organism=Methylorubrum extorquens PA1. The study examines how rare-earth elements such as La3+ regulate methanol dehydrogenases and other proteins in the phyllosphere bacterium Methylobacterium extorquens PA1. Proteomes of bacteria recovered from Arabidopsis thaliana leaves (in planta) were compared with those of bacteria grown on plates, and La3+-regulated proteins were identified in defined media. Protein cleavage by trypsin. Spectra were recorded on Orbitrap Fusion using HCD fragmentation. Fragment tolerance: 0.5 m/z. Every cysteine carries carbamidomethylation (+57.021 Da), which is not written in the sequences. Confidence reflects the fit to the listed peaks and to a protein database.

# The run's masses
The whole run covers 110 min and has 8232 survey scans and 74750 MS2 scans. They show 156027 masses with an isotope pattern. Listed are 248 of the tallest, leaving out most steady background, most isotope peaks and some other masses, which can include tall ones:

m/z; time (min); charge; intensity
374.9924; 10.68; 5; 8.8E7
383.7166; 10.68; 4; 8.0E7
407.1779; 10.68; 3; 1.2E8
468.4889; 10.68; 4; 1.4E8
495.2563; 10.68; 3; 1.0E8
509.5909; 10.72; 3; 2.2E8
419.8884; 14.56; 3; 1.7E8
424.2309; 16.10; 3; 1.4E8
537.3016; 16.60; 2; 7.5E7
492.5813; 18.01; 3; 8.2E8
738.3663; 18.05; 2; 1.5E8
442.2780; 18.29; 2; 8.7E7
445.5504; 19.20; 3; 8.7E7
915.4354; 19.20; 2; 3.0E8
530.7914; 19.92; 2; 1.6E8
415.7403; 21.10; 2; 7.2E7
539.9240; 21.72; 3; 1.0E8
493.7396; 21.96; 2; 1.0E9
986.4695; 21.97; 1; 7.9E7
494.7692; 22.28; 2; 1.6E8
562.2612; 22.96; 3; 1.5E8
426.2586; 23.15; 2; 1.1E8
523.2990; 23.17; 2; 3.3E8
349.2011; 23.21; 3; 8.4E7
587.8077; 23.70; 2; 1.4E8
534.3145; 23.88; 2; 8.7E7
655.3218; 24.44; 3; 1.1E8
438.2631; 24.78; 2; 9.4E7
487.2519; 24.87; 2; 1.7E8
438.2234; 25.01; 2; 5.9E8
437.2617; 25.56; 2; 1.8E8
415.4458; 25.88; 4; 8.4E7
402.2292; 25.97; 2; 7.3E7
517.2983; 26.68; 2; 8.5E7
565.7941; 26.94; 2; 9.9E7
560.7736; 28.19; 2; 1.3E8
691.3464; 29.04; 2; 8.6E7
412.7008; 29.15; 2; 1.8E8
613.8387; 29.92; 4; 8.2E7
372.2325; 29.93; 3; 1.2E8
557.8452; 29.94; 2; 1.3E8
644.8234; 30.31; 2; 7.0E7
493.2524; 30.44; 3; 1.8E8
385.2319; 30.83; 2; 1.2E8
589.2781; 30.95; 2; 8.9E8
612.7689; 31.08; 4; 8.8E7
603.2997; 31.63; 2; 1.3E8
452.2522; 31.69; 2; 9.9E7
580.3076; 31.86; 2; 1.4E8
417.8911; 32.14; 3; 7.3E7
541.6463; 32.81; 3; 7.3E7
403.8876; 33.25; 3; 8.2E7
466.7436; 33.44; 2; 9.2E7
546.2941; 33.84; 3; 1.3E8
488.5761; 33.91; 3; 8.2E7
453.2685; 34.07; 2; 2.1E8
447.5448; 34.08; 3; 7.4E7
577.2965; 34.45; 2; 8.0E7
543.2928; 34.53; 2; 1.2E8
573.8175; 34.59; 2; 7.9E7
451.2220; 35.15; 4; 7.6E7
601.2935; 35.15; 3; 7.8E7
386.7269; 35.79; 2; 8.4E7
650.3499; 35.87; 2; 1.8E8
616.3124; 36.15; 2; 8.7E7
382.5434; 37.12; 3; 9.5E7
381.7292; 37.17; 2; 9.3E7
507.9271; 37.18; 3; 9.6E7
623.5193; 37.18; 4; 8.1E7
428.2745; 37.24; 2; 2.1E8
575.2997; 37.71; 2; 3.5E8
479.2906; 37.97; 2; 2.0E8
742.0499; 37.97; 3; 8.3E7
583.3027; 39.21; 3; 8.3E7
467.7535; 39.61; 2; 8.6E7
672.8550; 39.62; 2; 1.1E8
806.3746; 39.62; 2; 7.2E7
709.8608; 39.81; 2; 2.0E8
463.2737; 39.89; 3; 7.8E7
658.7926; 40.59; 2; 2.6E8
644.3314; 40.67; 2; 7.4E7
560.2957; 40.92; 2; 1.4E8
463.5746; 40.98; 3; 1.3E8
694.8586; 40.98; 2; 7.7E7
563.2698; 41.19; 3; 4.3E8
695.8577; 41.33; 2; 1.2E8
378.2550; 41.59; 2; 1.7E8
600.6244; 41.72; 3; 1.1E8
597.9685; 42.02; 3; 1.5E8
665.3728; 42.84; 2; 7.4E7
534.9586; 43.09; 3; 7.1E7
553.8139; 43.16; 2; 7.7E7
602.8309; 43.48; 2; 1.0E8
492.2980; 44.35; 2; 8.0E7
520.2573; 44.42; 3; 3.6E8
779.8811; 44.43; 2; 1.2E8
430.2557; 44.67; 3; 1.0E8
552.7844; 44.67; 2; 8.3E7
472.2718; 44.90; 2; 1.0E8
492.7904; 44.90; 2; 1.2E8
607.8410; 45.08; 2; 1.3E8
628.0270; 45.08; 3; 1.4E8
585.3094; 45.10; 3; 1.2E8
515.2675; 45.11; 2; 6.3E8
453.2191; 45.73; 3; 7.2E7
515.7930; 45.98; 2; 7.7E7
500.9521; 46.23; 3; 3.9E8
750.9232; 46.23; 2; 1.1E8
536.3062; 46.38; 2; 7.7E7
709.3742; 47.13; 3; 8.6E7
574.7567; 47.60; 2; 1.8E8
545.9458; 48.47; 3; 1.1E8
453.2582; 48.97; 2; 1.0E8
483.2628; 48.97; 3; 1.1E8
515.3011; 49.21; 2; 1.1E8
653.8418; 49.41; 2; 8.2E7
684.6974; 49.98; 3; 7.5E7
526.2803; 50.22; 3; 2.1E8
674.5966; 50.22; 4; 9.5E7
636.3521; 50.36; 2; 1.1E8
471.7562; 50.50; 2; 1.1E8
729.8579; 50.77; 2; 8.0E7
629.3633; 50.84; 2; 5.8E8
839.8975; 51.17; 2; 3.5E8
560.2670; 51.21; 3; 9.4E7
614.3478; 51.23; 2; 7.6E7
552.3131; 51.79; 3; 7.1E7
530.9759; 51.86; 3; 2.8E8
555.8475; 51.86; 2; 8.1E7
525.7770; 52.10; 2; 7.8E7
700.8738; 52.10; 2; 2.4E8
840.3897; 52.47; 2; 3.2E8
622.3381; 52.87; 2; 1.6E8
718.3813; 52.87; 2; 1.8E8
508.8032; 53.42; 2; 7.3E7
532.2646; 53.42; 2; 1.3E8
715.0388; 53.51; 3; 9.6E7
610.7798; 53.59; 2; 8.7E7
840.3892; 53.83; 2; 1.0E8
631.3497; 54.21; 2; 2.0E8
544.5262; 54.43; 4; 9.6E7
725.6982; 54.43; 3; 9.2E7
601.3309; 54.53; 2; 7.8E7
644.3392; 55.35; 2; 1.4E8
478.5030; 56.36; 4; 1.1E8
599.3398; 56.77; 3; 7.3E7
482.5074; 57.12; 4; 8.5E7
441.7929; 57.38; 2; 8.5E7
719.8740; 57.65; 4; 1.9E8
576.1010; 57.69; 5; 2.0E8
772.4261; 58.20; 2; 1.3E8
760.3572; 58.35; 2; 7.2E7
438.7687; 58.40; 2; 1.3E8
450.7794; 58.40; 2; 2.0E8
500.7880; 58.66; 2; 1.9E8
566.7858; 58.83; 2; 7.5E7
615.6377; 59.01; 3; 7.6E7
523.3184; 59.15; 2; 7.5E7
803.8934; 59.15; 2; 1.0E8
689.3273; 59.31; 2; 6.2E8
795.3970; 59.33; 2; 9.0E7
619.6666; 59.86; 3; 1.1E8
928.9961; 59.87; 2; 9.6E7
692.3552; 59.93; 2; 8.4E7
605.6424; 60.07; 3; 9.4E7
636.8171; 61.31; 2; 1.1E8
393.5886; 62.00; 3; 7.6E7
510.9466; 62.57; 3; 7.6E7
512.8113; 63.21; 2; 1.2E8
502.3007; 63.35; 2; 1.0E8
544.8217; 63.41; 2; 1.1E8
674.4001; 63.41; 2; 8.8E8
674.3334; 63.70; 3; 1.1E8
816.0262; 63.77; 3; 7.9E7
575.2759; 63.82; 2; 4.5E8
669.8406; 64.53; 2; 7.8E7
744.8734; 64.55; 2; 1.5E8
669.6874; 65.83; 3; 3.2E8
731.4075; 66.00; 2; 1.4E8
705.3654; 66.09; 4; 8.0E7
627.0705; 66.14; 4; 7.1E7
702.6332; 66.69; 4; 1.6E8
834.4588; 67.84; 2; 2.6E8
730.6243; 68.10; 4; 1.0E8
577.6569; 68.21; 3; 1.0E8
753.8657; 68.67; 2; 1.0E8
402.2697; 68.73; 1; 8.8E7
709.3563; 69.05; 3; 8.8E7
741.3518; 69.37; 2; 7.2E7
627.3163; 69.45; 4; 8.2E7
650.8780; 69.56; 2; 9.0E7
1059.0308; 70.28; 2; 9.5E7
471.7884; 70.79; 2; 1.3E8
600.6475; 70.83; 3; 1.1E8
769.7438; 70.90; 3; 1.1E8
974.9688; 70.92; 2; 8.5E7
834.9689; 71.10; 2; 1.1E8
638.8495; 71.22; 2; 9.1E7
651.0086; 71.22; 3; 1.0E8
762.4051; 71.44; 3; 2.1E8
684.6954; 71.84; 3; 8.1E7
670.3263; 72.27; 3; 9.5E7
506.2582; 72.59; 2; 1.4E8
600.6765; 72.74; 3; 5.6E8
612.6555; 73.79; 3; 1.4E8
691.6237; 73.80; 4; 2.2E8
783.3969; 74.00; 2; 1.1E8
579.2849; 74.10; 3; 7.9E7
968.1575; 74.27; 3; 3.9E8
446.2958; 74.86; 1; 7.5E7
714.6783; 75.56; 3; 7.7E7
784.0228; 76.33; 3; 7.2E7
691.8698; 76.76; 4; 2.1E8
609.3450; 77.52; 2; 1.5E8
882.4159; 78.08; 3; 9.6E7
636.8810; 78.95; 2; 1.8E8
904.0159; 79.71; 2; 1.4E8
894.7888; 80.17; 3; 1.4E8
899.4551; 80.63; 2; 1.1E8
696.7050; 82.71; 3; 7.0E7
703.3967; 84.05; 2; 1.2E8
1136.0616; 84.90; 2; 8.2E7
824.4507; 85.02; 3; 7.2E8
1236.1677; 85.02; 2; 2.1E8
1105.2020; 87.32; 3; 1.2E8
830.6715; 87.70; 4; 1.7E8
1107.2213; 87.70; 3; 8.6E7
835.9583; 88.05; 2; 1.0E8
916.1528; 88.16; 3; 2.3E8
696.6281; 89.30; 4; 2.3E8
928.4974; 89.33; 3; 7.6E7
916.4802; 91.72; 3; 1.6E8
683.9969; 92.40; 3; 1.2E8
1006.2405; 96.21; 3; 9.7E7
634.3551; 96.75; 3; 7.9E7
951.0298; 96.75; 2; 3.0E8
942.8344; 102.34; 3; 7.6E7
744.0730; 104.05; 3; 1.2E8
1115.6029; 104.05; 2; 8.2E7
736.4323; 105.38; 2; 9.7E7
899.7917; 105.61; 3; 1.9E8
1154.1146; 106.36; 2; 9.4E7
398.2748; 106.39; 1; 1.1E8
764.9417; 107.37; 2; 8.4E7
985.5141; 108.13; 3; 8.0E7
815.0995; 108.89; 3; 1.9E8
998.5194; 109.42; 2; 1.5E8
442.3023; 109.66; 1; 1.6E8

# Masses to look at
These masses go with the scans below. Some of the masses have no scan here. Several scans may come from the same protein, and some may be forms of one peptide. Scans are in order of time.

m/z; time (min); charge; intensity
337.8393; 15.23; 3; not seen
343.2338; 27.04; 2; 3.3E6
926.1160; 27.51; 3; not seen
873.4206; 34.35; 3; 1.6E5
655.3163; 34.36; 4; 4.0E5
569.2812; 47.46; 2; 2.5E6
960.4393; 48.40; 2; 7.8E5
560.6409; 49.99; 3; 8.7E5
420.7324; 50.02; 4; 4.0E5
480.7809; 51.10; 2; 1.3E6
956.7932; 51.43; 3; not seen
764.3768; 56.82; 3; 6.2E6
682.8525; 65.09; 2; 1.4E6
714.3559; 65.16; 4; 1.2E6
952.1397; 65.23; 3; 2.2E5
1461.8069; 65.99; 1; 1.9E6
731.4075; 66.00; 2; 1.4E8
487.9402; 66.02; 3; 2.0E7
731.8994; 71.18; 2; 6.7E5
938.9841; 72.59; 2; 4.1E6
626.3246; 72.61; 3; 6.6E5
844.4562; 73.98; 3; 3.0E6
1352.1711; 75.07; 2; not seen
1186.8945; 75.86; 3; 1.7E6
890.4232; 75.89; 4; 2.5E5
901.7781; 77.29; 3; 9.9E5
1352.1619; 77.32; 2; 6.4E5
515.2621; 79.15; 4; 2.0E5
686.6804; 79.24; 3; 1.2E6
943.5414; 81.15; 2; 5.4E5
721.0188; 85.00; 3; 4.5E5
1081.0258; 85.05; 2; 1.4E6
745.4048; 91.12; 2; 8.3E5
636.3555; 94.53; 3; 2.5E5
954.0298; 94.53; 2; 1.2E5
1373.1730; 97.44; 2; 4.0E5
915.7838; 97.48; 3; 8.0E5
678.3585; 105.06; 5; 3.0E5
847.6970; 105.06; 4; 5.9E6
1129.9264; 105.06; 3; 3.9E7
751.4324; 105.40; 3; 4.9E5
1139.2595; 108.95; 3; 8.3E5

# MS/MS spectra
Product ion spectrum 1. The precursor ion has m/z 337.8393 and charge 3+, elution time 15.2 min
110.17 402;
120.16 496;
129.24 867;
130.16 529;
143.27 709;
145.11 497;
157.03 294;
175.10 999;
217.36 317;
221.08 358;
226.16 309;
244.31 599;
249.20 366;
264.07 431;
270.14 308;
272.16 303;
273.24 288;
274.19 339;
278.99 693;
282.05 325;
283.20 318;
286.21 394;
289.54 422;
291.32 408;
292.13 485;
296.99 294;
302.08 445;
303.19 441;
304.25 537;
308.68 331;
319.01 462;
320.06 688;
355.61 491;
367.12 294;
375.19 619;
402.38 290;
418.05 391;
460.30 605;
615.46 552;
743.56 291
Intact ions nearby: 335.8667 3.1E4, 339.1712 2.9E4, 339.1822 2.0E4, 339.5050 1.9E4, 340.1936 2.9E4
Assigned peaks: no assignments
Candidate: none found

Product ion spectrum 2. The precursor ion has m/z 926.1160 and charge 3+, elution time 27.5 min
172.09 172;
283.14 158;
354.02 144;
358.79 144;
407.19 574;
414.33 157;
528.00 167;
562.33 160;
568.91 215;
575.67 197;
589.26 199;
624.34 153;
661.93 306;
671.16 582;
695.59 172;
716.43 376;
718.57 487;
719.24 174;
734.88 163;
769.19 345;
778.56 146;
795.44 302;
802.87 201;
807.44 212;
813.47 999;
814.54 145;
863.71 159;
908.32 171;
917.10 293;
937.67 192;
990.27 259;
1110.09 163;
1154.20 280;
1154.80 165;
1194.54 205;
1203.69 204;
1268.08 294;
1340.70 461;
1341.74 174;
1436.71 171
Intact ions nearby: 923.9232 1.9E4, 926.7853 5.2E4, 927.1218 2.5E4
Assigned peaks: 716.43 (y7) | 358.79 (y7^2) | 813.47 (y8) | 407.19 (y8^2) | 1340.70 (y14) | 671.16 (y14^2) | 990.27 (y20^2) | 1154.20 (y23^2) | 1203.69 (y24^2) | 1268.08 (y26^2) | 172.09 (b2) | 1436.71 (b15) | 718.57 (b15^2) | 795.44 (y8-18) | 661.93 (y14-18^2) | 283.14 (b4-17) | 802.87 (b17^2 or y24^3) | 814.54 (y8+i) | 1341.74 (y14+i)
Candidate: GNAGAVAQERGPQAEPATGSNPPSAQTGR (0.90)

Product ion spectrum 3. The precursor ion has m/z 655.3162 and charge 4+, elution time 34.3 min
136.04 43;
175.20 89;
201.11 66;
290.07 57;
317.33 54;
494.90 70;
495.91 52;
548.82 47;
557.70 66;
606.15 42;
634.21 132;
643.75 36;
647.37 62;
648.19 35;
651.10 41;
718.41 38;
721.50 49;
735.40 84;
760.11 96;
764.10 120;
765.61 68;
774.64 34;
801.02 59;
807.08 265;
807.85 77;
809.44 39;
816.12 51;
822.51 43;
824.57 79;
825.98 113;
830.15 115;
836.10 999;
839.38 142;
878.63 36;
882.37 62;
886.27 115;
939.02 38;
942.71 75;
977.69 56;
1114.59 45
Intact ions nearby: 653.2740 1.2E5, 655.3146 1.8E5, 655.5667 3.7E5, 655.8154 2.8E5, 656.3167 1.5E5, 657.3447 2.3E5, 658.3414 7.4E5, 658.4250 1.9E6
Assigned peaks: 175.20 (y1) | 290.07 (y2) | 634.21 (y5) | 735.40 (y6) | 760.11 (y13^2) | 824.57 (y14^2) | 939.02 (y17^2) | 807.08 (y21^3) | 836.10 (y22^3) | 201.11 (b2) | 886.27 (b16^2) | 942.71 (b17^2) | 839.38 (b8-17) | 764.10 (y20^3 or b14^2)
Candidate: LSEQQRGGDEGTRLDQLTTENDR (0.99)

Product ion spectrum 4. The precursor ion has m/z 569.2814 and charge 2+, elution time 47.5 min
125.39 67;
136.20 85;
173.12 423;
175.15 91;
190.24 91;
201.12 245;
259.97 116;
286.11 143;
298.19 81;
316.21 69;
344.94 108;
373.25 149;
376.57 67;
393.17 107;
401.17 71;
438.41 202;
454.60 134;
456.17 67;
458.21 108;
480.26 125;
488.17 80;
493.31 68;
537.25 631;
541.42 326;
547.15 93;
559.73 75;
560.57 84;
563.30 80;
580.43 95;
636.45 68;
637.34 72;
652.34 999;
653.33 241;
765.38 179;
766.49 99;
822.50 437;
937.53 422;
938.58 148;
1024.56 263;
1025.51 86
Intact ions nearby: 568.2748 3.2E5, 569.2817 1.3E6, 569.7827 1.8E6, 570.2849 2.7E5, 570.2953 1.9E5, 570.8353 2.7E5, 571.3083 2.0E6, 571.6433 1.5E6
Assigned peaks: 175.15 (y1) | 393.17 (y3) | 480.26 (y4) | 537.25 (y5) | 652.34 (y6) | 765.38 (y7) | 822.50 (y8) | 937.53 (y9) | 1024.56 (y10) | 201.12 (b2) | 316.21 (b3) | 373.25 (b4) | 298.19 (b3-18) | 173.12 (a2) | 560.57 (parent-18^2) | 653.33 (y6+i) | 766.49 (y7+i) | 938.58 (y9+i) | 1025.51 (y10+i)
Candidate: LSDGLDGSFAR (0.99)

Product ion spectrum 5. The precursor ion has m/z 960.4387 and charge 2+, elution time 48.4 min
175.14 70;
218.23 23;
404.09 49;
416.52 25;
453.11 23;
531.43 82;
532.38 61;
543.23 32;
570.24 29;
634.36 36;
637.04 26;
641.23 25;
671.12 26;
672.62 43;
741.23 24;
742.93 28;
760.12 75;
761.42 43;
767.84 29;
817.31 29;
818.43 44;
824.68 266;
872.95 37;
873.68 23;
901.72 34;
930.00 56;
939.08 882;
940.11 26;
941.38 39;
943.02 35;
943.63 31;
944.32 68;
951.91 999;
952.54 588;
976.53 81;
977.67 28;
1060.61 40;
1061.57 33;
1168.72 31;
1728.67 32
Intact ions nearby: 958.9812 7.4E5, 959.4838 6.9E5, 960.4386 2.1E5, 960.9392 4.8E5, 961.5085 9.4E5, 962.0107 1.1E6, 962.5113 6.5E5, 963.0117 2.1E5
Assigned peaks: 175.14 (y1) | 404.09 (y3) | 634.36 (y5) | 976.53 (y8) | 760.12 (y13^2) | 824.68 (y14^2) | 944.32 (b9) | 872.95 (y15-18^2) | 543.23 (b6-17) | 1168.72 (b11-17) | 1728.67 (b16-17) | 951.91 (parent-18^2) | 977.67 (y8+i)
Candidate: [Carbamyl]-GGDEGTRLDQLTTENDR (0.35)

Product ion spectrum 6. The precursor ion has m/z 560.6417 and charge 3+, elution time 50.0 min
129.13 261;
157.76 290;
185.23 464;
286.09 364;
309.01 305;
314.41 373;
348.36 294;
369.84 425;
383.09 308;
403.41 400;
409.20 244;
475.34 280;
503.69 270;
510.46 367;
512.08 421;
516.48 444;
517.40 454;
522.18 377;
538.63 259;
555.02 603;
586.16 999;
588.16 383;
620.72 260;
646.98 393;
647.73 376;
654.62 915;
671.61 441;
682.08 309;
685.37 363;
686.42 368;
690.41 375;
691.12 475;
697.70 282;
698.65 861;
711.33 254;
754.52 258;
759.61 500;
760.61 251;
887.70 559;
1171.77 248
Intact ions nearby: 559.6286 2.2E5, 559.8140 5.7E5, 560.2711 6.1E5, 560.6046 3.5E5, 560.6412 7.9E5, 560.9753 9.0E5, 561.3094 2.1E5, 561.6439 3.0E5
Assigned peaks: 403.41 (y3) | 516.48 (y4) | 759.61 (y6) | 887.70 (y8) | 586.16 (y11^2) | 654.62 (y12^2) | 754.52 (y14^2) | 503.69 (y14^3) | 510.46 (b5) | 555.02 (parent-18^3) | 760.61 (y6+i)
Candidate: DGLSHGLIGADKLVER (0.99)

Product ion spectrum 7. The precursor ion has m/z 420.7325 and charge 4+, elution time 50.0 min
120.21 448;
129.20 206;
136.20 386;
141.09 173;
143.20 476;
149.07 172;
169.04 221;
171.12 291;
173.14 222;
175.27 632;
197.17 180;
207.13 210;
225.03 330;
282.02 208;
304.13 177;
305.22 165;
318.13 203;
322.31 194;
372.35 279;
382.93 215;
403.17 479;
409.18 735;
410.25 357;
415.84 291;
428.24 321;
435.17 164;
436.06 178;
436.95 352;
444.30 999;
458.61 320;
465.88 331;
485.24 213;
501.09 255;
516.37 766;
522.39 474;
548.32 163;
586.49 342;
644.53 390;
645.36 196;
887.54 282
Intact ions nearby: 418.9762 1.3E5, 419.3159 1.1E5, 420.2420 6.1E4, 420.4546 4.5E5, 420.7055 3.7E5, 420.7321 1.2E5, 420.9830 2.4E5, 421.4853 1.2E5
Same neutral mass as scan 6, in a different charge state and at about the same time. Shared peaks include scan 6's y3, y4 and y8.
Assigned peaks: 175.27 (y1) | 304.13 (y2) | 403.17 (y3) | 516.37 (y4) | 644.53 (y5) | 415.84 (y7^2) | 887.54 (y8) | 444.30 (y8^2) | 501.09 (y9^2) | 372.35 (y10^3) | 436.95 (y12^3) | 465.88 (y13^3) | 522.39 (y15^3) | 173.14 (b2) | 645.36 (y5+i)
Candidate: DGLSHGLIGADKLVER (0.99)

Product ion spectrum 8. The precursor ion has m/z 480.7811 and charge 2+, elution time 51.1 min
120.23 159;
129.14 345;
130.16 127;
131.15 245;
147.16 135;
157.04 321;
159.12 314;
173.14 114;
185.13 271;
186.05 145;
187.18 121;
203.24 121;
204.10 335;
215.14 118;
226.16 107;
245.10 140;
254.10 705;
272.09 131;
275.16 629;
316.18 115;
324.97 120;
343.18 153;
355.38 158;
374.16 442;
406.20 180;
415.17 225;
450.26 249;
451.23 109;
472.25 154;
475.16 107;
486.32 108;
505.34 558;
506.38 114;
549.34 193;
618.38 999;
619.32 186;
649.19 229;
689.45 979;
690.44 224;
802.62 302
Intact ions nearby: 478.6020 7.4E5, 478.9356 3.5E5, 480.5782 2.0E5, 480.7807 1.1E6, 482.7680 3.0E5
Assigned peaks: 147.16 (y1) | 204.10 (y2) | 275.16 (y3) | 374.16 (y4) | 505.34 (y5) | 618.38 (y6) | 689.45 (y7) | 802.62 (y8) | 159.12 (b2) | 272.09 (b3) | 343.18 (b4) | 129.14 (y1-18) | 254.10 (b3-18) | 131.15 (a2) | 506.38 (y5+i) | 619.32 (y6+i) | 690.44 (y7+i)
Candidate: GTLALMVAGK (0.99)

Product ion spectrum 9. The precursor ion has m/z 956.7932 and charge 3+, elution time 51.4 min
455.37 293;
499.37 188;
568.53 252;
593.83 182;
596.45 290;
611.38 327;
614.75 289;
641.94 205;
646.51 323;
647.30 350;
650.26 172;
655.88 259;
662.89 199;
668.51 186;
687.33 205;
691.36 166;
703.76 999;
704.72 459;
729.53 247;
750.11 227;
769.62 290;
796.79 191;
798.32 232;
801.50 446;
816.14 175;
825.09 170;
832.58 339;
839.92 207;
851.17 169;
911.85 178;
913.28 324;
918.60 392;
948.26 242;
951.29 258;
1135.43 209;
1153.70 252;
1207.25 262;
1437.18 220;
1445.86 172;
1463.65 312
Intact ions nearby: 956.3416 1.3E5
Assigned peaks: no assignments
Candidate: unknown

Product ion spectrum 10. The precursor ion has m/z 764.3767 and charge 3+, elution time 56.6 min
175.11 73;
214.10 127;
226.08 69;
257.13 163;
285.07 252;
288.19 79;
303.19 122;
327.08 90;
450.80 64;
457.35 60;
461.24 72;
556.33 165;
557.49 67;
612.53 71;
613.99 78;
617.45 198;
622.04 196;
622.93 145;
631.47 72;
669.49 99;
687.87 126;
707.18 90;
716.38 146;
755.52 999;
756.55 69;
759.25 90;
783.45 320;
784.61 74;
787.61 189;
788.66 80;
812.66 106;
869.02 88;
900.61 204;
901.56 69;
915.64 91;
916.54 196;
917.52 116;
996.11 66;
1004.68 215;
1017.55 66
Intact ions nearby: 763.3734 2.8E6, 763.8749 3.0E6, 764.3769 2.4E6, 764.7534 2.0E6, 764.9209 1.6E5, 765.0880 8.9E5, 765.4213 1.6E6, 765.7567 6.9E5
Assigned peaks: no assignments
Candidate: not identified

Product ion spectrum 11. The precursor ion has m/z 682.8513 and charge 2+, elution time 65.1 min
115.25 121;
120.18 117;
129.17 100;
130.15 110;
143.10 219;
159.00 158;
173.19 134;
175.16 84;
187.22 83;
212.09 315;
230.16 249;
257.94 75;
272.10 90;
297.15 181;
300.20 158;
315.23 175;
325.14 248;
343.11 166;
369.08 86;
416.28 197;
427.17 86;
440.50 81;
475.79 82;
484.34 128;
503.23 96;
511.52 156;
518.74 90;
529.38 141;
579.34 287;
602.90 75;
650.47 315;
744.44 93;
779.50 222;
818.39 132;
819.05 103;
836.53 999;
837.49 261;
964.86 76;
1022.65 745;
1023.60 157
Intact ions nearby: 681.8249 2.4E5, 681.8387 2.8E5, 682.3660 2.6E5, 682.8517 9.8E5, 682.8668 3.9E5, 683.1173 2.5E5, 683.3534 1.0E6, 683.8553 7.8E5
Assigned peaks: 175.16 (y1) | 416.28 (y3) | 579.34 (y4) | 650.47 (y5) | 779.50 (y6) | 836.53 (y7) | 1022.65 (y8) | 143.10 (b2) | 230.16 (b3) | 343.11 (b4) | 529.38 (b5) | 602.90 (y10-18^2) | 212.09 (b3-18) | 115.25 (a2) | 315.23 (a4) | 837.49 (y7+i) | 1023.60 (y8+i)
Candidate: AASLWGEAYQIR (0.99)

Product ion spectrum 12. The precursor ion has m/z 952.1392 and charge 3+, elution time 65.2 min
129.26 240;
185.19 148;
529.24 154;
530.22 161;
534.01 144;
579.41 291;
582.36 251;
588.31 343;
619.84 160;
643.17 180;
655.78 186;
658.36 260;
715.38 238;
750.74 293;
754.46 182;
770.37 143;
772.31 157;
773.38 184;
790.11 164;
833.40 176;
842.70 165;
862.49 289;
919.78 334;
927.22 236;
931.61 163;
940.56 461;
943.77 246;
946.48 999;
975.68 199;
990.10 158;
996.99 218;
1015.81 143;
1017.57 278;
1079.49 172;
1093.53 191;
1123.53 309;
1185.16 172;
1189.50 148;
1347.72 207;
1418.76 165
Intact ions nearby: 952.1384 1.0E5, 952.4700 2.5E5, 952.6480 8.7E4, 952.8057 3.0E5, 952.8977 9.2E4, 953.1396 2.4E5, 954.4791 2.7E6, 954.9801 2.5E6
Assigned peaks: 1017.57 (y10) | 1189.50 (y12) | 1347.72 (y14) | 1418.76 (y15) | 940.56 (y19^2) | 996.99 (y20^2) | 529.24 (b5) | 658.36 (b6) | 862.49 (b8) | 975.68 (b9) | 833.40 (b16^2) | 919.78 (b18^2) | 790.11 (b24^3) | 931.61 (y19-18^2) | 715.38 (b7 or y6) | 754.46 (b14^2 or y7-18) | 946.48 (parent-18^3)
Candidate: RSGLDEGFIKGFEAGTGDSASGQVEALR (0.90)

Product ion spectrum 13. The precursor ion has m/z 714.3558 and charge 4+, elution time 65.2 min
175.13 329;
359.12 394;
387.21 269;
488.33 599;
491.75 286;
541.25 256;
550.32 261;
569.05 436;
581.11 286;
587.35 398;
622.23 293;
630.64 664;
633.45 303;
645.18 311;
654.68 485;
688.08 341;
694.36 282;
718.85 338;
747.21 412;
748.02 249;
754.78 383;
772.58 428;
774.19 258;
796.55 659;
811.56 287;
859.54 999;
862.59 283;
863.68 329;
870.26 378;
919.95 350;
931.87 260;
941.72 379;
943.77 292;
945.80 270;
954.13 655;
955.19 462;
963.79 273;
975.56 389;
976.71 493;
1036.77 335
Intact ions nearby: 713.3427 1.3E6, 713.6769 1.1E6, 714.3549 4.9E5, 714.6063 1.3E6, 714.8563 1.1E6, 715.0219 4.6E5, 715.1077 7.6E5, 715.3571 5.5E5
Assigned peaks: 175.13 (y1) | 488.33 (y4) | 587.35 (y5) | 772.58 (y7) | 387.21 (y7^2) | 859.54 (y8) | 975.56 (b9) | 581.11 (b11^2) | 718.85 (b13^2) | 754.78 (b14^2) | 954.13 (b19-18^2) | 774.19 (b15-18^2 or y16^2)
Candidate: RSGLDEGFIKGFEAGTGDSASGQVEALR (0.90)

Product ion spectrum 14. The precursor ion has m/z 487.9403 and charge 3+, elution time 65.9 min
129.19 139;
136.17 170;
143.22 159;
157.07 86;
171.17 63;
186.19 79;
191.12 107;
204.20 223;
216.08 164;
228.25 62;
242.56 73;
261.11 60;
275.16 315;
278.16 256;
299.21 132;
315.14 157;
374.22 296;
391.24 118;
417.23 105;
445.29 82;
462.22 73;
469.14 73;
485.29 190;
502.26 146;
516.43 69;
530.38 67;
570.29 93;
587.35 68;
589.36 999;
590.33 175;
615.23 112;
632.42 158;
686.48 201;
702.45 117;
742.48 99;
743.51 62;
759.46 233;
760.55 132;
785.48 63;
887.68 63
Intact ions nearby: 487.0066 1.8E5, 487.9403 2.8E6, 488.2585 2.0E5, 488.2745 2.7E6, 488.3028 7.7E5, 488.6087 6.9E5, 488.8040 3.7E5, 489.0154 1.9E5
Assigned peaks: 204.20 (y2) | 275.16 (y3) | 502.26 (y5) | 589.36 (y6) | 702.45 (y7) | 759.46 (y8) | 887.68 (y10) | 278.16 (b2) | 391.24 (b3) | 462.22 (b4) | 632.42 (b6) | 186.19 (y2-18) | 485.29 (y5-17) | 261.11 (b2-17) | 445.29 (b4-17) | 374.22 (y4 or b3-17) | 742.48 (y8-17 or b8-18) | 136.17 (Y immonium) | 590.33 (y6+i) | 760.55 (y8+i)
Candidate: YNLALGAGLSQVAGK (0.99)

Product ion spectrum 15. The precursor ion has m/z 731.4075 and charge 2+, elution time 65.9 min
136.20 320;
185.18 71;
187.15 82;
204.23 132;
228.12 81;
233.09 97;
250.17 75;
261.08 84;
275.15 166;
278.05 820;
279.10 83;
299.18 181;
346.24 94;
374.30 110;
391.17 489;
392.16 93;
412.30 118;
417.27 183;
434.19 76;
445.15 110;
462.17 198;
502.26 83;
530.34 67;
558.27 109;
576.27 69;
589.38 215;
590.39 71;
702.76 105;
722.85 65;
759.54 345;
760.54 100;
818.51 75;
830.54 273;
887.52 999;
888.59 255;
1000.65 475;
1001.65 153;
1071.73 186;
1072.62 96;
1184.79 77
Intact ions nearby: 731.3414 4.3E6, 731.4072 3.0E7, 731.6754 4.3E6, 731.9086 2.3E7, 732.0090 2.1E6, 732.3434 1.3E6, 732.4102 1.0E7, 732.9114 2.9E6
The same neutral mass as scan 14, at another charge and at about the same time. Shared peaks include that scan's b3, b4, y2, y3, y5, y6, y8 and y10.
Assigned peaks: 204.23 (y2) | 275.15 (y3) | 374.30 (y4) | 502.26 (y5) | 589.38 (y6) | 759.54 (y8) | 830.54 (y9) | 887.52 (y10) | 1000.65 (y11) | 1071.73 (y12) | 1184.79 (y13) | 278.05 (b2) | 391.17 (b3) | 462.17 (b4) | 187.15 (y2-17) | 261.08 (b2-17) | 445.15 (b4-17) | 558.27 (b5-17) | 250.17 (a2) | 434.19 (a4) | 392.16 (b3+i) | 590.39 (y6+i) | 888.59 (y10+i) | 1001.65 (y11+i) | 1072.62 (y12+i)
Candidate: YNLALGAGLSQVAGK (0.99)

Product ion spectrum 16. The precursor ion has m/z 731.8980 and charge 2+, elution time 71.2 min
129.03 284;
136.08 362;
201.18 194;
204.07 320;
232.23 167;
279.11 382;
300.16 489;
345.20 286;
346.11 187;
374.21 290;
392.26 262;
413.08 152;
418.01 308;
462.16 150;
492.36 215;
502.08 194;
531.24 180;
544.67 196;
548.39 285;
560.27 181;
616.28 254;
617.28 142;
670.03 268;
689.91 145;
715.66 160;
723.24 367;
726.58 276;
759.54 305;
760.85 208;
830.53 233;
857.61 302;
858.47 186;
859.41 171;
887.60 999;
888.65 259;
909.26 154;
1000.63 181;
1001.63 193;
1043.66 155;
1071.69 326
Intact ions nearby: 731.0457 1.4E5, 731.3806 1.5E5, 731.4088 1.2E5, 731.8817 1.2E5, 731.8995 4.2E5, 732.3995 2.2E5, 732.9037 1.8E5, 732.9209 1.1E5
Relative to scan 15, this peptide measures about 0.98 Da heavier. The peaks in common include that scan's y2, y8, y9, y10, y11 and y12.
Assigned peaks: 204.07 (y2) | 759.54 (y8) | 830.53 (y9) | 887.60 (y10) | 1000.63 (y11) | 1071.69 (y12) | 279.11 (b2) | 392.26 (b3) | 129.03 (y1-18) | 616.28 (b6-17) | 548.39 (a5) | 374.21 (y4 or b3-18) | 723.24 (parent-18^2) | 888.65 (y10+i)
Candidate: YN[Deamidated]LALGAGLSQVAGK (0.98)

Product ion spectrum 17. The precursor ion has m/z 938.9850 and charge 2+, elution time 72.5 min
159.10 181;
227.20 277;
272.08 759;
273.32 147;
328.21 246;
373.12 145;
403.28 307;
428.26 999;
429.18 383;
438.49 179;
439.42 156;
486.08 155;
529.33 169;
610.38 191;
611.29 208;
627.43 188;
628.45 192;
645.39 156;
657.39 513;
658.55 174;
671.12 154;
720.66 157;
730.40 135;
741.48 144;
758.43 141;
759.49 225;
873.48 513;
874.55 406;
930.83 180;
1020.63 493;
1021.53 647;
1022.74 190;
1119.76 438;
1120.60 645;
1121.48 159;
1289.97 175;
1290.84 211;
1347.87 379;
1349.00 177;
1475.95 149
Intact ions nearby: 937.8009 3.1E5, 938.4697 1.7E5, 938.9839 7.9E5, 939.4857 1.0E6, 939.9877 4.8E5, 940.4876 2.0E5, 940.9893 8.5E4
Assigned peaks: 428.26 (y4) | 529.33 (y5) | 657.39 (y7) | 873.48 (y9) | 1020.63 (y10) | 1119.76 (y11) | 159.10 (b2) | 272.08 (b3) | 403.28 (b4) | 645.39 (b7) | 758.43 (b8) | 627.43 (b7-18) | 628.45 (b7-17) | 741.48 (b8-17) | 730.40 (a8) | 930.83 (parent-17^2) | 429.18 (y4+i) | 658.55 (y7+i)
Candidate: SALMQGGIVFTDGATPGVR (0.99)

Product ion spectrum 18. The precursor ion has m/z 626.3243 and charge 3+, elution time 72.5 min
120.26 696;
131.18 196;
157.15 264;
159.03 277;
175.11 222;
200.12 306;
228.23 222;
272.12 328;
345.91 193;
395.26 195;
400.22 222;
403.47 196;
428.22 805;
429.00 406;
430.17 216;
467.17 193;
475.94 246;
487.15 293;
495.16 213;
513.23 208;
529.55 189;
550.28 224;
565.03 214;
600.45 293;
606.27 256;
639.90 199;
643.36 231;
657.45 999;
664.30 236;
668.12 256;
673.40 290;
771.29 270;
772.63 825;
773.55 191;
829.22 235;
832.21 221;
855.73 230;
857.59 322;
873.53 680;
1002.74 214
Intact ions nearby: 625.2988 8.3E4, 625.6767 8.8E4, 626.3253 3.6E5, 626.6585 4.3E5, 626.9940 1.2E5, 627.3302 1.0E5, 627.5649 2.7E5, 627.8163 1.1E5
Same neutral mass as scan 17, at another charge and at about the same time. Shared peaks include that scan's b2, b3, b4, y4, y5, y7 and y9.
Assigned peaks: 175.11 (y1) | 428.22 (y4) | 529.55 (y5) | 600.45 (y6) | 657.45 (y7) | 772.63 (y8) | 873.53 (y9) | 159.03 (b2) | 272.12 (b3) | 403.47 (b4) | 857.59 (b9) | 157.15 (y1-18) | 513.23 (b5-18) | 131.18 (a2) | 120.26 (F immonium) | 773.55 (y8+i)
Candidate: SALMQGGIVFTDGATPGVR (0.99)

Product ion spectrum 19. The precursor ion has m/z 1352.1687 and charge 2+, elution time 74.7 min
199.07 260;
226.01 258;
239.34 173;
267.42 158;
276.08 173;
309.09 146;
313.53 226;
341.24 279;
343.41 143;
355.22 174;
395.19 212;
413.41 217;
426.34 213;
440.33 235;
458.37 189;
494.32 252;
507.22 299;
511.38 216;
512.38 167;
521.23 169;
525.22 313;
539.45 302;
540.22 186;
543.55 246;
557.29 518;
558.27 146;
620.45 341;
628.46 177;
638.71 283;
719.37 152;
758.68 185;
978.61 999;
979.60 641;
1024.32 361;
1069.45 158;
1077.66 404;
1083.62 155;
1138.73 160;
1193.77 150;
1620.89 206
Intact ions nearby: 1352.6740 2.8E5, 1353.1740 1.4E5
Assigned peaks: 276.08 (y2) | 978.61 (y8) | 1077.66 (y9) | 1024.32 (y18^2) | 199.07 (b2) | 355.22 (b4) | 543.55 (b6) | 1083.62 (b12) | 525.22 (b6-18) | 628.46 (a7) | 979.60 (y8+i)
Candidate: VVVGSTLPSSGVTYYDVPNDYNVTR as its M+1 isotope (0.60); alternatively VVVGSTLPSSGVTYYDVPN[Deamidated]DYNVTR (0.10); alternatively VVVGSTLPSSGVTYYDVPNDYN[Deamidated]VTR (0.10)

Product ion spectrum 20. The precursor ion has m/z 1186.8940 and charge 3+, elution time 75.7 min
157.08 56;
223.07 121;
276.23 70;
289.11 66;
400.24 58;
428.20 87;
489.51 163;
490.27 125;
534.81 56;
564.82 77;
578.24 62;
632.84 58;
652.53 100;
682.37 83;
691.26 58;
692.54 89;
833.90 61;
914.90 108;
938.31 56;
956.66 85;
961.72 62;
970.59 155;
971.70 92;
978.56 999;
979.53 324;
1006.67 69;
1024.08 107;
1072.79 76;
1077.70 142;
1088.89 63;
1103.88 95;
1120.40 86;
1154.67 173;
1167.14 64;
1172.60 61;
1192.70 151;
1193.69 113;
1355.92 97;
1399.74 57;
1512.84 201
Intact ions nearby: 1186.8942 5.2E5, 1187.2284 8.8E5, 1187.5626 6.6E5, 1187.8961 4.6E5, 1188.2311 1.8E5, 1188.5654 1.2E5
Assigned peaks: 276.23 (y2) | 489.51 (y4) | 652.53 (y5) | 978.56 (y8) | 1077.70 (y9) | 1192.70 (y10) | 1355.92 (y11) | 1024.08 (y18^2) | 1103.88 (y30^3) | 956.66 (b8) | 1154.67 (b10) | 1399.74 (b13) | 1512.84 (b14) | 970.59 (b19^2) | 979.53 (y8+i)
Candidate: SYDYDGRVVVGSTLPSSGVTYYDVPNDYNVTR (0.90)

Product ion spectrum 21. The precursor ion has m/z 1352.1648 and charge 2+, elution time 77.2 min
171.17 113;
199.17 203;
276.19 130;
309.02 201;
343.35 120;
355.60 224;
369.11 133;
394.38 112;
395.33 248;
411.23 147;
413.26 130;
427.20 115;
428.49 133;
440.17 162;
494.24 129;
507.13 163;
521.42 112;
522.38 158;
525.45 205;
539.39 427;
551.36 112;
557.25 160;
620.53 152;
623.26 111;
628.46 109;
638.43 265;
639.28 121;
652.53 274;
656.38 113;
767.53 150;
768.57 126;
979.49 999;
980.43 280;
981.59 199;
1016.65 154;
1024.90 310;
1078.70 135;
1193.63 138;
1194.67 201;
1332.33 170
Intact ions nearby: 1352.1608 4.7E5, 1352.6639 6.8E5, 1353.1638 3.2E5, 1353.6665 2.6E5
Assigned peaks: 276.19 (y2) | 652.53 (y5) | 767.53 (y6) | 979.49 (y8) | 1078.70 (y9) | 1193.63 (y10) | 1024.90 (y18^2) | 199.17 (b2) | 355.60 (b4) | 656.38 (b7) | 525.45 (b6-18) | 638.43 (b7-18) | 171.17 (a2) | 628.46 (a7) | 639.28 (b7-18+i) | 980.43 (y8+i)
Candidate: VVVGSTLPSSGVTYYDVPN[Deamidated]DYNVTR (0.85)

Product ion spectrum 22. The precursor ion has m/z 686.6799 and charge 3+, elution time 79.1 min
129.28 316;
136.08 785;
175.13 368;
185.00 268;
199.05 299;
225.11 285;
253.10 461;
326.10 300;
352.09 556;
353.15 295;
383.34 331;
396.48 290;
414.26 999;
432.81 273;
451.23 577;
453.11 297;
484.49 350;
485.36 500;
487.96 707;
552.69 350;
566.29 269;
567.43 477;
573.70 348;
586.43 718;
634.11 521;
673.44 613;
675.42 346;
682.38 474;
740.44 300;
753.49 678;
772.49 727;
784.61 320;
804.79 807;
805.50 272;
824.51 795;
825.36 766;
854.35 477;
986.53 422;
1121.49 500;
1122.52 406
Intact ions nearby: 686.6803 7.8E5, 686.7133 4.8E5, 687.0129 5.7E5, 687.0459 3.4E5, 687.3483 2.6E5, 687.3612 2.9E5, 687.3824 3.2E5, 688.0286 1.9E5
Assigned peaks: 175.13 (y1) | 383.34 (y3) | 567.43 (y5) | 682.38 (y6) | 753.49 (y7) | 824.51 (y8) | 634.11 (y12^2) | 804.79 (y15^2) | 854.35 (y16^2) | 253.10 (b2) | 352.09 (b3) | 451.23 (b4) | 396.48 (b7^2) | 453.11 (b8^2) | 1121.49 (b10) | 225.11 (a2) | 1122.52 (b10+i)
Candidate: DHVVPEDISELAADALAHR (0.99)

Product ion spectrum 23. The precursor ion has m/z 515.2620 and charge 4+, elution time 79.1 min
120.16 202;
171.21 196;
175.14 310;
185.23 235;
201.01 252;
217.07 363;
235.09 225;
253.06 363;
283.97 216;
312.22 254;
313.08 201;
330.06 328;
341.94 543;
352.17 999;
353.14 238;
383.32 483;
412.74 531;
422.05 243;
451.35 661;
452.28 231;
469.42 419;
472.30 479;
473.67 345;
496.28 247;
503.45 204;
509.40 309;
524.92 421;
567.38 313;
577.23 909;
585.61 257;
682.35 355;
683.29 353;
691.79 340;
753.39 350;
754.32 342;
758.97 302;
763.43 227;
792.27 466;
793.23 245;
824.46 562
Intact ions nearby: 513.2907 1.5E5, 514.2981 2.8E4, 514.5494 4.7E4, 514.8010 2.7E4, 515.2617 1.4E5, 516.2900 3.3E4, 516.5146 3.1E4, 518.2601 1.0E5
The same neutral mass as scan 22, in a different charge state and at about the same time. Recurring here: scan 22's b3, b4, y1, y3, y5, y6, y7 and y8.
Assigned peaks: 175.14 (y1) | 312.22 (y2) | 383.32 (y3) | 496.28 (y4) | 567.38 (y5) | 682.35 (y6) | 341.94 (y6^2) | 753.39 (y7) | 824.46 (y8) | 412.74 (y8^2) | 469.42 (y9^2) | 577.23 (y11^2) | 691.79 (y13^2) | 253.06 (b2) | 352.17 (b3) | 451.35 (b4) | 792.27 (b7) | 235.09 (b2-18) | 353.14 (b3+i) | 452.28 (b4+i) | 793.23 (b7+i)
Candidate: DHVVPEDISELAADALAHR (0.99)

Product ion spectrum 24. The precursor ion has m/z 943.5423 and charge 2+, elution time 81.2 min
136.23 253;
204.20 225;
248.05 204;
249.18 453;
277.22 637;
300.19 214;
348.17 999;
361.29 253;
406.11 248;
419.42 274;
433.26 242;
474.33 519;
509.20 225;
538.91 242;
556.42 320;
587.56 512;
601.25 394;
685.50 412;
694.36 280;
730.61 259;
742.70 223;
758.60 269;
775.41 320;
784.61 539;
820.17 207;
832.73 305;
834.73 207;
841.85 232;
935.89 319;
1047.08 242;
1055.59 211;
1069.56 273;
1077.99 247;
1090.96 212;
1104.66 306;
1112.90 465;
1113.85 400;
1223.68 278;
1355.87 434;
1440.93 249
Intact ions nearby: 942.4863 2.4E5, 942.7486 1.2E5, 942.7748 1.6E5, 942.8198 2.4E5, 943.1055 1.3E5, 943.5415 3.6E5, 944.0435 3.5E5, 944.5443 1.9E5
Assigned peaks: 248.05 (y2) | 361.29 (y3) | 474.33 (y4) | 587.56 (y5) | 1055.59 (y10) | 1112.90 (y11) | 277.22 (b2) | 348.17 (b3) | 1223.68 (y12-17) | 249.18 (a2) | 433.26 (a4) | 1113.85 (y11+i)
Candidate: YLALANQGGTNPVILLTK (0.90)

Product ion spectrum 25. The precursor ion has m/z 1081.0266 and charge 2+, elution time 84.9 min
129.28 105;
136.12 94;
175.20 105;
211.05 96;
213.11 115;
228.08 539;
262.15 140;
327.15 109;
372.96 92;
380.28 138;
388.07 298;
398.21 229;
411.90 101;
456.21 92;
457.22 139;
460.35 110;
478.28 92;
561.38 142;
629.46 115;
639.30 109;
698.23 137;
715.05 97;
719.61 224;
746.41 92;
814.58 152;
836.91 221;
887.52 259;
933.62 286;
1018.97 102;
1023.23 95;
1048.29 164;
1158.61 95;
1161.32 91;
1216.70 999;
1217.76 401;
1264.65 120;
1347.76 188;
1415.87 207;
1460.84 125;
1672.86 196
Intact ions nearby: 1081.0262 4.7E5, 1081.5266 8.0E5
Assigned peaks: 175.20 (y1) | 460.35 (y3) | 561.38 (y4) | 719.61 (y6) | 933.62 (y8) | 1216.70 (y11) | 1347.76 (y12) | 1460.84 (y13) | 1672.86 (y15) | 836.91 (y15^2) | 887.52 (y16^2) | 228.08 (b2) | 814.58 (b7) | 211.05 (b2-17) | 1217.76 (y11+i)
Candidate: VQCTPDLMPADLTGTTVWR (0.99)

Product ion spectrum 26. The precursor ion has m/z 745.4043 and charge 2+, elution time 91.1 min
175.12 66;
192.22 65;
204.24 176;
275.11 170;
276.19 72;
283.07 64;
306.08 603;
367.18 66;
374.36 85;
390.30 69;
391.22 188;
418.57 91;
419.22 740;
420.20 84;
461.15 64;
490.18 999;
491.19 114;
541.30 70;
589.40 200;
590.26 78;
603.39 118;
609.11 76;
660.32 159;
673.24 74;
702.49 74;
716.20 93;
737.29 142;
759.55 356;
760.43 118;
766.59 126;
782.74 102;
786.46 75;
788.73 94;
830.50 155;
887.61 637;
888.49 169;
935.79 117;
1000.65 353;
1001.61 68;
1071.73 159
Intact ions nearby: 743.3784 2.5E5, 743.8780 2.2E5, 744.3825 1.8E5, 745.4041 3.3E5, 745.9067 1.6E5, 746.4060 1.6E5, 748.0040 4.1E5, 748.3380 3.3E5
Compared with scan 15, the neutral mass is about 27.99 Da heavier. The peaks in common include that scan's y3, y4, y6, y8, y9, y10, y11 and y12. Moved by the same mass: scan 15's b2 to 306.08, b3 to 419.22, b4 to 490.18.
Assigned peaks: 204.24 (y2) | 275.11 (y3) | 374.36 (y4) | 589.40 (y6) | 702.49 (y7) | 759.55 (y8) | 830.50 (y9) | 887.61 (y10) | 1000.65 (y11) | 1071.73 (y12) | 192.22 (b1) | 306.08 (b2) | 419.22 (b3) | 490.18 (b4) | 603.39 (b5) | 660.32 (b6) | 391.22 (a3) | 737.29 (parent-17^2) | 420.20 (b3+i) | 491.19 (b4+i) | 590.26 (y6+i) | 760.43 (y8+i) | 888.49 (y10+i) | 1001.61 (y11+i)
Candidate: [Formyl]-YNLALGAGLSQVAGK (0.90)

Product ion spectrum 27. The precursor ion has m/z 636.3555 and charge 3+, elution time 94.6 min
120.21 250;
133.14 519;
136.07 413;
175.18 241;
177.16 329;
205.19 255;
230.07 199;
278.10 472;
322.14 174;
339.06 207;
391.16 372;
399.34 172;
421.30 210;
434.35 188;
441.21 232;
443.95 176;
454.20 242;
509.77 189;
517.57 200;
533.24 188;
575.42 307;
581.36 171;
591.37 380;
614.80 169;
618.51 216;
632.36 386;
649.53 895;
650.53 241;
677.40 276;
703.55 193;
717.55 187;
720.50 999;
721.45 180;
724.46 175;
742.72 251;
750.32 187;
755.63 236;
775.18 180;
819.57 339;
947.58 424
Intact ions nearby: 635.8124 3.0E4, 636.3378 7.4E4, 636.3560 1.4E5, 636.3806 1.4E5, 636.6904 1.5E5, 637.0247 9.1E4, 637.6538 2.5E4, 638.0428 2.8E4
Compared with scan 15, the neutral mass is about 445.24 Da heavier. Recurring here: scan 15's b2 and b3. Shifted by that mass: scan 15's y3 to 720.50 (y6 here), y4 to 819.57 (y7 here), y5 to 947.58 (y8 here).
Assigned peaks: 175.18 (y1) | 322.14 (y2) | 421.30 (y3) | 720.50 (y6) | 819.57 (y7) | 947.58 (y8) | 278.10 (b2) | 391.16 (b3) | 575.42 (b5) | 632.36 (b6) | 649.53 (y5 or b14-18^2) | 120.21 (F immonium) | 136.07 (Y immonium) | 721.45 (y6+i)
Candidate: YNLALGAGLSQVAGK[Carbamyl]VFR (0.90)

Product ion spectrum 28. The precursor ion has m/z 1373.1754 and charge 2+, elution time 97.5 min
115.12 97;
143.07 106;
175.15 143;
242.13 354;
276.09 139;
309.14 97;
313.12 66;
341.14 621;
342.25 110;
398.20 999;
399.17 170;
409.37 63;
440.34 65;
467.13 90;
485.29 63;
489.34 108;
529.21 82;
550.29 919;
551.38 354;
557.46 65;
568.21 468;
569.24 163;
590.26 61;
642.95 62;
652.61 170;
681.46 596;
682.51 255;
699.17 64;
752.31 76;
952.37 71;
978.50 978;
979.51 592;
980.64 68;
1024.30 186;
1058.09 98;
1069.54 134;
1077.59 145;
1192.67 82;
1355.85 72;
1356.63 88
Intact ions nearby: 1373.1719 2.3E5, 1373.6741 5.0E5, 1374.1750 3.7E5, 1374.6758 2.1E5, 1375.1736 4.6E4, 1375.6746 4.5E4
Relative to scan 20, the neutral mass is about 813.32 Da lighter. The peaks in common include that scan's y2, y4, y5, y8, y9, y10, y11 and y18^2. Shifted by that mass: that scan's b8 to 143.07 (b1 here), b10 to 341.14 (b3 here), b14 to 699.17 (b7 here).
Assigned peaks: 175.15 (y1) | 276.09 (y2) | 489.34 (y4) | 652.61 (y5) | 978.50 (y8) | 1077.59 (y9) | 1192.67 (y10) | 1355.85 (y11) | 1024.30 (y18^2) | 143.07 (b1) | 242.13 (b2) | 341.14 (b3) | 398.20 (b4) | 485.29 (b5) | 699.17 (b7) | 467.13 (b5-18) | 568.21 (b6-18) | 681.46 (b7-18) | 952.37 (b10-18) | 115.12 (a1) | 313.12 (a3) | 399.17 (b4+i) | 569.24 (b6-18+i) | 682.51 (b7-18+i) | 979.51 (y8+i)
Candidate: [Carbamyl]-VVVGSTLPSSGVTYYDVPNDYNVTR (0.90)

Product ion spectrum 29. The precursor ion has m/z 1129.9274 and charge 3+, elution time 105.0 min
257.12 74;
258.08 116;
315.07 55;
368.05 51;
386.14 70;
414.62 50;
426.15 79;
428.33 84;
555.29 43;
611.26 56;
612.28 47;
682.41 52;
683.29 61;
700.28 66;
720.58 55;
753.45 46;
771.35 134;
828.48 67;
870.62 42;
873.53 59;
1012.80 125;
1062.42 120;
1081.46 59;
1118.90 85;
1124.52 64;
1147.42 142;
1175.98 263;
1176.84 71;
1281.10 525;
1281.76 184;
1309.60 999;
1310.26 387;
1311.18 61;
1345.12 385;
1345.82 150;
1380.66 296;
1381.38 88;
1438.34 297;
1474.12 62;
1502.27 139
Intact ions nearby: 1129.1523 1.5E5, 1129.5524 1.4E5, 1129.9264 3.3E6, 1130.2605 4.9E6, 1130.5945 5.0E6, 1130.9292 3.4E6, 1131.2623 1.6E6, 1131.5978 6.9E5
Assigned peaks: 428.33 (y3) | 828.48 (y7) | 1281.76 (y12) | 720.58 (y14^2) | 870.62 (y18^2) | 1012.80 (y22^2) | 1062.42 (y23^2) | 1118.90 (y24^2) | 1147.42 (y25^2) | 1175.98 (y26^2) | 1345.12 (y30^2) | 1380.66 (y31^2) | 1502.27 (y34^2) | 257.12 (b3) | 386.14 (b4) | 700.28 (b8) | 753.45 (y6-18) | 426.15 (b5-17) | 611.26 (b7-18) | 683.29 (b8-17) | 1124.52 (a14) | 771.35 (b9 or y6) | 1281.10 (y28^2 or b31^2) | 1309.60 (y29^2 or b32^2)
Candidate: GAQEGADAAGPIGGIVGGAVGAATGTIGGILGVEDRPR (0.90)

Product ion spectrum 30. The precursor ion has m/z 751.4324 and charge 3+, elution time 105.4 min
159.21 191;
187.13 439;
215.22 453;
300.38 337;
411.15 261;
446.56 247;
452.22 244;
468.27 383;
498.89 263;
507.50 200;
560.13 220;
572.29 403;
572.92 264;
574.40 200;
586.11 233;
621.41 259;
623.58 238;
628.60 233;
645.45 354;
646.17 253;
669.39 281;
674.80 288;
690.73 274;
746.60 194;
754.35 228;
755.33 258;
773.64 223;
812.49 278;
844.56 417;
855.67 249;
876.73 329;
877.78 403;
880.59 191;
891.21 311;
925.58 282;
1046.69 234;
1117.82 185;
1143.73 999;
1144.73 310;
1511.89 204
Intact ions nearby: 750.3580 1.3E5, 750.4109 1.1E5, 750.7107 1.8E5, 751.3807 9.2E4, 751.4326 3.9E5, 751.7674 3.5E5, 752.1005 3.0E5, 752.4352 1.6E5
Assigned peaks: 446.56 (y4) | 574.40 (y5) | 645.45 (y6) | 773.64 (y7) | 844.56 (y8) | 1046.69 (y10) | 1143.73 (y11) | 572.29 (y11^2) | 1511.89 (y15) | 215.22 (b2) | 812.49 (b9) | 925.58 (b10) | 498.89 (b11^2) | 669.39 (b14^2) | 452.22 (b5-18) | 187.13 (a2) | 300.38 (a3) | 1144.73 (y11+i)
Candidate: TLLAASAIALALPMAAQAQGTLR (0.99)

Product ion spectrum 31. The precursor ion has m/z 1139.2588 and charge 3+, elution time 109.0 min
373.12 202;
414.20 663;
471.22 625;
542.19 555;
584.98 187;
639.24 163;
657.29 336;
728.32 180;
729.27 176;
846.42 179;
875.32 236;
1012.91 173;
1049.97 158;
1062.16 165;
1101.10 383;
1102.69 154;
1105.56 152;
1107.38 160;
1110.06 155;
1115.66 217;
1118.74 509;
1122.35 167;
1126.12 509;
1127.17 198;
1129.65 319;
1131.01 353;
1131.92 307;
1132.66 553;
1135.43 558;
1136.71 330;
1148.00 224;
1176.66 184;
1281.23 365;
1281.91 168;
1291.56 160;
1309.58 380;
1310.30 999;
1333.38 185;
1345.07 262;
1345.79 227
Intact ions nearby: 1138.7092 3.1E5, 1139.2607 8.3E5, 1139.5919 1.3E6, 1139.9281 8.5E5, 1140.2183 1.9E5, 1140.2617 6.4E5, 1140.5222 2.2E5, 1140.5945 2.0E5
Assigned peaks: 584.98 (y11^2) | 1281.91 (y12) | 1012.91 (y22^2) | 1062.16 (y23^2) | 1118.74 (y24^2) | 1309.58 (y29^2) | 1345.07 (y30^2) | 414.20 (b4) | 471.22 (b5) | 542.19 (b6) | 657.29 (b7) | 728.32 (b8) | 639.24 (b7-18) | 1105.56 (b13-18) | 1115.66 (b27-18^2)
Candidate: [Formyl]-GAQEGADAAGPIGGIVGGAVGAATGTIGGILGVEDRPR (0.40)

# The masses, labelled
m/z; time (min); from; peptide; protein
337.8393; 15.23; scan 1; not assigned; -
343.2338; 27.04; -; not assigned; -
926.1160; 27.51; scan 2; GNAGAVAQERGPQAEPATGSNPPSAQTGR; Uncharacterized protein (A0A2N9AWB2)
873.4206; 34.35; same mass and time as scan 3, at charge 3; LSEQQRGGDEGTRLDQLTTENDR; Uncharacterized protein (A0A1P8QJT1)
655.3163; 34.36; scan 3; LSEQQRGGDEGTRLDQLTTENDR; Uncharacterized protein (A0A1P8QJT1)
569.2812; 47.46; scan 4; LSDGLDGSFAR; AAA family ATPase (A0A1S1P0Q3)
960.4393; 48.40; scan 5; [Carbamyl]-GGDEGTRLDQLTTENDR (only a guess); Uncharacterized protein (A0A1P8QJT1), if the peptide is right
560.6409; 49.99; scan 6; DGLSHGLIGADKLVER; AAA family ATPase (A0A1S1P0Q3)
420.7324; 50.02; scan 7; DGLSHGLIGADKLVER; AAA family ATPase (A0A1S1P0Q3)
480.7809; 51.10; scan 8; GTLALMVAGK; AAA family ATPase (A0A1S1P0Q3)
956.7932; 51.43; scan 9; not assigned; -
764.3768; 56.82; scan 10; not assigned; -
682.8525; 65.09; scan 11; AASLWGEAYQIR; Uncharacterized protein (A0A2N9AW06)
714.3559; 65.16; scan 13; RSGLDEGFIKGFEAGTGDSASGQVEALR; Uncharacterized protein (A0A1P8QJT1)
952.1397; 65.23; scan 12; RSGLDEGFIKGFEAGTGDSASGQVEALR; Uncharacterized protein (A0A1P8QJT1)
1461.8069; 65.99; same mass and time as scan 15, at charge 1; YNLALGAGLSQVAGK; Serine--glyoxylate aminotransferase (A0AAX3WMZ9)
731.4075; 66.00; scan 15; YNLALGAGLSQVAGK; Serine--glyoxylate aminotransferase (A0AAX3WMZ9)
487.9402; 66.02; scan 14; YNLALGAGLSQVAGK; Serine--glyoxylate aminotransferase (A0AAX3WMZ9)
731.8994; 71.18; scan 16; YN[Deamidated]LALGAGLSQVAGK; Serine--glyoxylate aminotransferase (A0AAX3WMZ9)
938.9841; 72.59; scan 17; SALMQGGIVFTDGATPGVR; Uncharacterized protein (A0A1P8QJT1)
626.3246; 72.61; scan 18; SALMQGGIVFTDGATPGVR; Uncharacterized protein (A0A1P8QJT1)
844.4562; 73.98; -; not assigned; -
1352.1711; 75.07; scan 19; VVVGSTLPSSGVTYYDVPNDYNVTR as its M+1 isotope (uncertain); DUF1236 domain-containing protein (A0A1S1P7H2), if the peptide is right
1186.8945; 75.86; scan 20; SYDYDGRVVVGSTLPSSGVTYYDVPNDYNVTR; DUF1236 domain-containing protein (A0A1S1P7H2)
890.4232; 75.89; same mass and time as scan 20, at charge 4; SYDYDGRVVVGSTLPSSGVTYYDVPNDYNVTR; DUF1236 domain-containing protein (A0A1S1P7H2)
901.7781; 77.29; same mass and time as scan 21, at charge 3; VVVGSTLPSSGVTYYDVPN[Deamidated]DYNVTR; DUF1236 domain-containing protein (A0A1S1P7H2)
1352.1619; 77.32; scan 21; VVVGSTLPSSGVTYYDVPN[Deamidated]DYNVTR; DUF1236 domain-containing protein (A0A1S1P7H2)
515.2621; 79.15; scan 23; DHVVPEDISELAADALAHR; AAA family ATPase (A0A1S1P0Q3)
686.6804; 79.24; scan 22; DHVVPEDISELAADALAHR; AAA family ATPase (A0A1S1P0Q3)
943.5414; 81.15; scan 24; YLALANQGGTNPVILLTK; rsgA
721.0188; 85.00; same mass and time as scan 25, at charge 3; VQCTPDLMPADLTGTTVWR; AAA family ATPase (A0A1S1P0Q3)
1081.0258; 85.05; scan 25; VQCTPDLMPADLTGTTVWR; AAA family ATPase (A0A1S1P0Q3)
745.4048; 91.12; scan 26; [Formyl]-YNLALGAGLSQVAGK; Serine--glyoxylate aminotransferase (A0AAX3WMZ9)
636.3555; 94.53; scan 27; YNLALGAGLSQVAGK[Carbamyl]VFR; Serine--glyoxylate aminotransferase (A0AAX3WMZ9)
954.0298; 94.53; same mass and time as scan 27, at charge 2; YNLALGAGLSQVAGK[Carbamyl]VFR; Serine--glyoxylate aminotransferase (A0AAX3WMZ9)
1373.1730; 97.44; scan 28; [Carbamyl]-VVVGSTLPSSGVTYYDVPNDYNVTR; DUF1236 domain-containing protein (A0A1S1P7H2)
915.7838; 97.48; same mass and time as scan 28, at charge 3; [Carbamyl]-VVVGSTLPSSGVTYYDVPNDYNVTR; DUF1236 domain-containing protein (A0A1S1P7H2)
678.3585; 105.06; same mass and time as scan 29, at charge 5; GAQEGADAAGPIGGIVGGAVGAATGTIGGILGVEDRPR; DUF1236 domain-containing protein (A0A1S1P7H2)
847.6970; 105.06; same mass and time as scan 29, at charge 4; GAQEGADAAGPIGGIVGGAVGAATGTIGGILGVEDRPR; DUF1236 domain-containing protein (A0A1S1P7H2)
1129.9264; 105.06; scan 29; GAQEGADAAGPIGGIVGGAVGAATGTIGGILGVEDRPR; DUF1236 domain-containing protein (A0A1S1P7H2)
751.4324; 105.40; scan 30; TLLAASAIALALPMAAQAQGTLR; DUF1236 domain-containing protein (A0A1S1P7H2)
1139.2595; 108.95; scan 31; [Formyl]-GAQEGADAAGPIGGIVGGAVGAATGTIGGILGVEDRPR (only a guess); DUF1236 domain-containing protein (A0A1S1P7H2), if the peptide is right

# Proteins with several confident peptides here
- Scans 3, 12, 13, 17 and 18: 3 peptides of Uncharacterized protein (TK0001_5214, A0A1P8QJT1, Methylorubrum extorquens). These scans cover residues 23-92 of its 92 residues. Scan 5 may belong here too.
- Scans 4, 6, 7, 8, 22, 23 and 25: 5 peptides of AAA family ATPase (BK022_25180, A0A1S1P0Q3, Methylorubrum extorquens). These scans cover residues 24-39, 67-96, 266-275 and 284-302 of its 330 residues.
- Scans 14, 15, 16, 26 and 27: 2 peptides of Serine--glyoxylate aminotransferase (KEC54_10185, A0AAX3WMZ9, Methylorubrum extorquens). These scans cover residues 334-351 of its 402 residues.
- Scans 20, 21, 28, 29 and 30: 4 peptides of DUF1236 domain-containing protein (BK022_06895, A0A1S1P7H2, Methylorubrum extorquens). These scans cover residues 5-27, 32-69 and 81-112 of its 137 residues. Scans 19 and 31 may belong here too.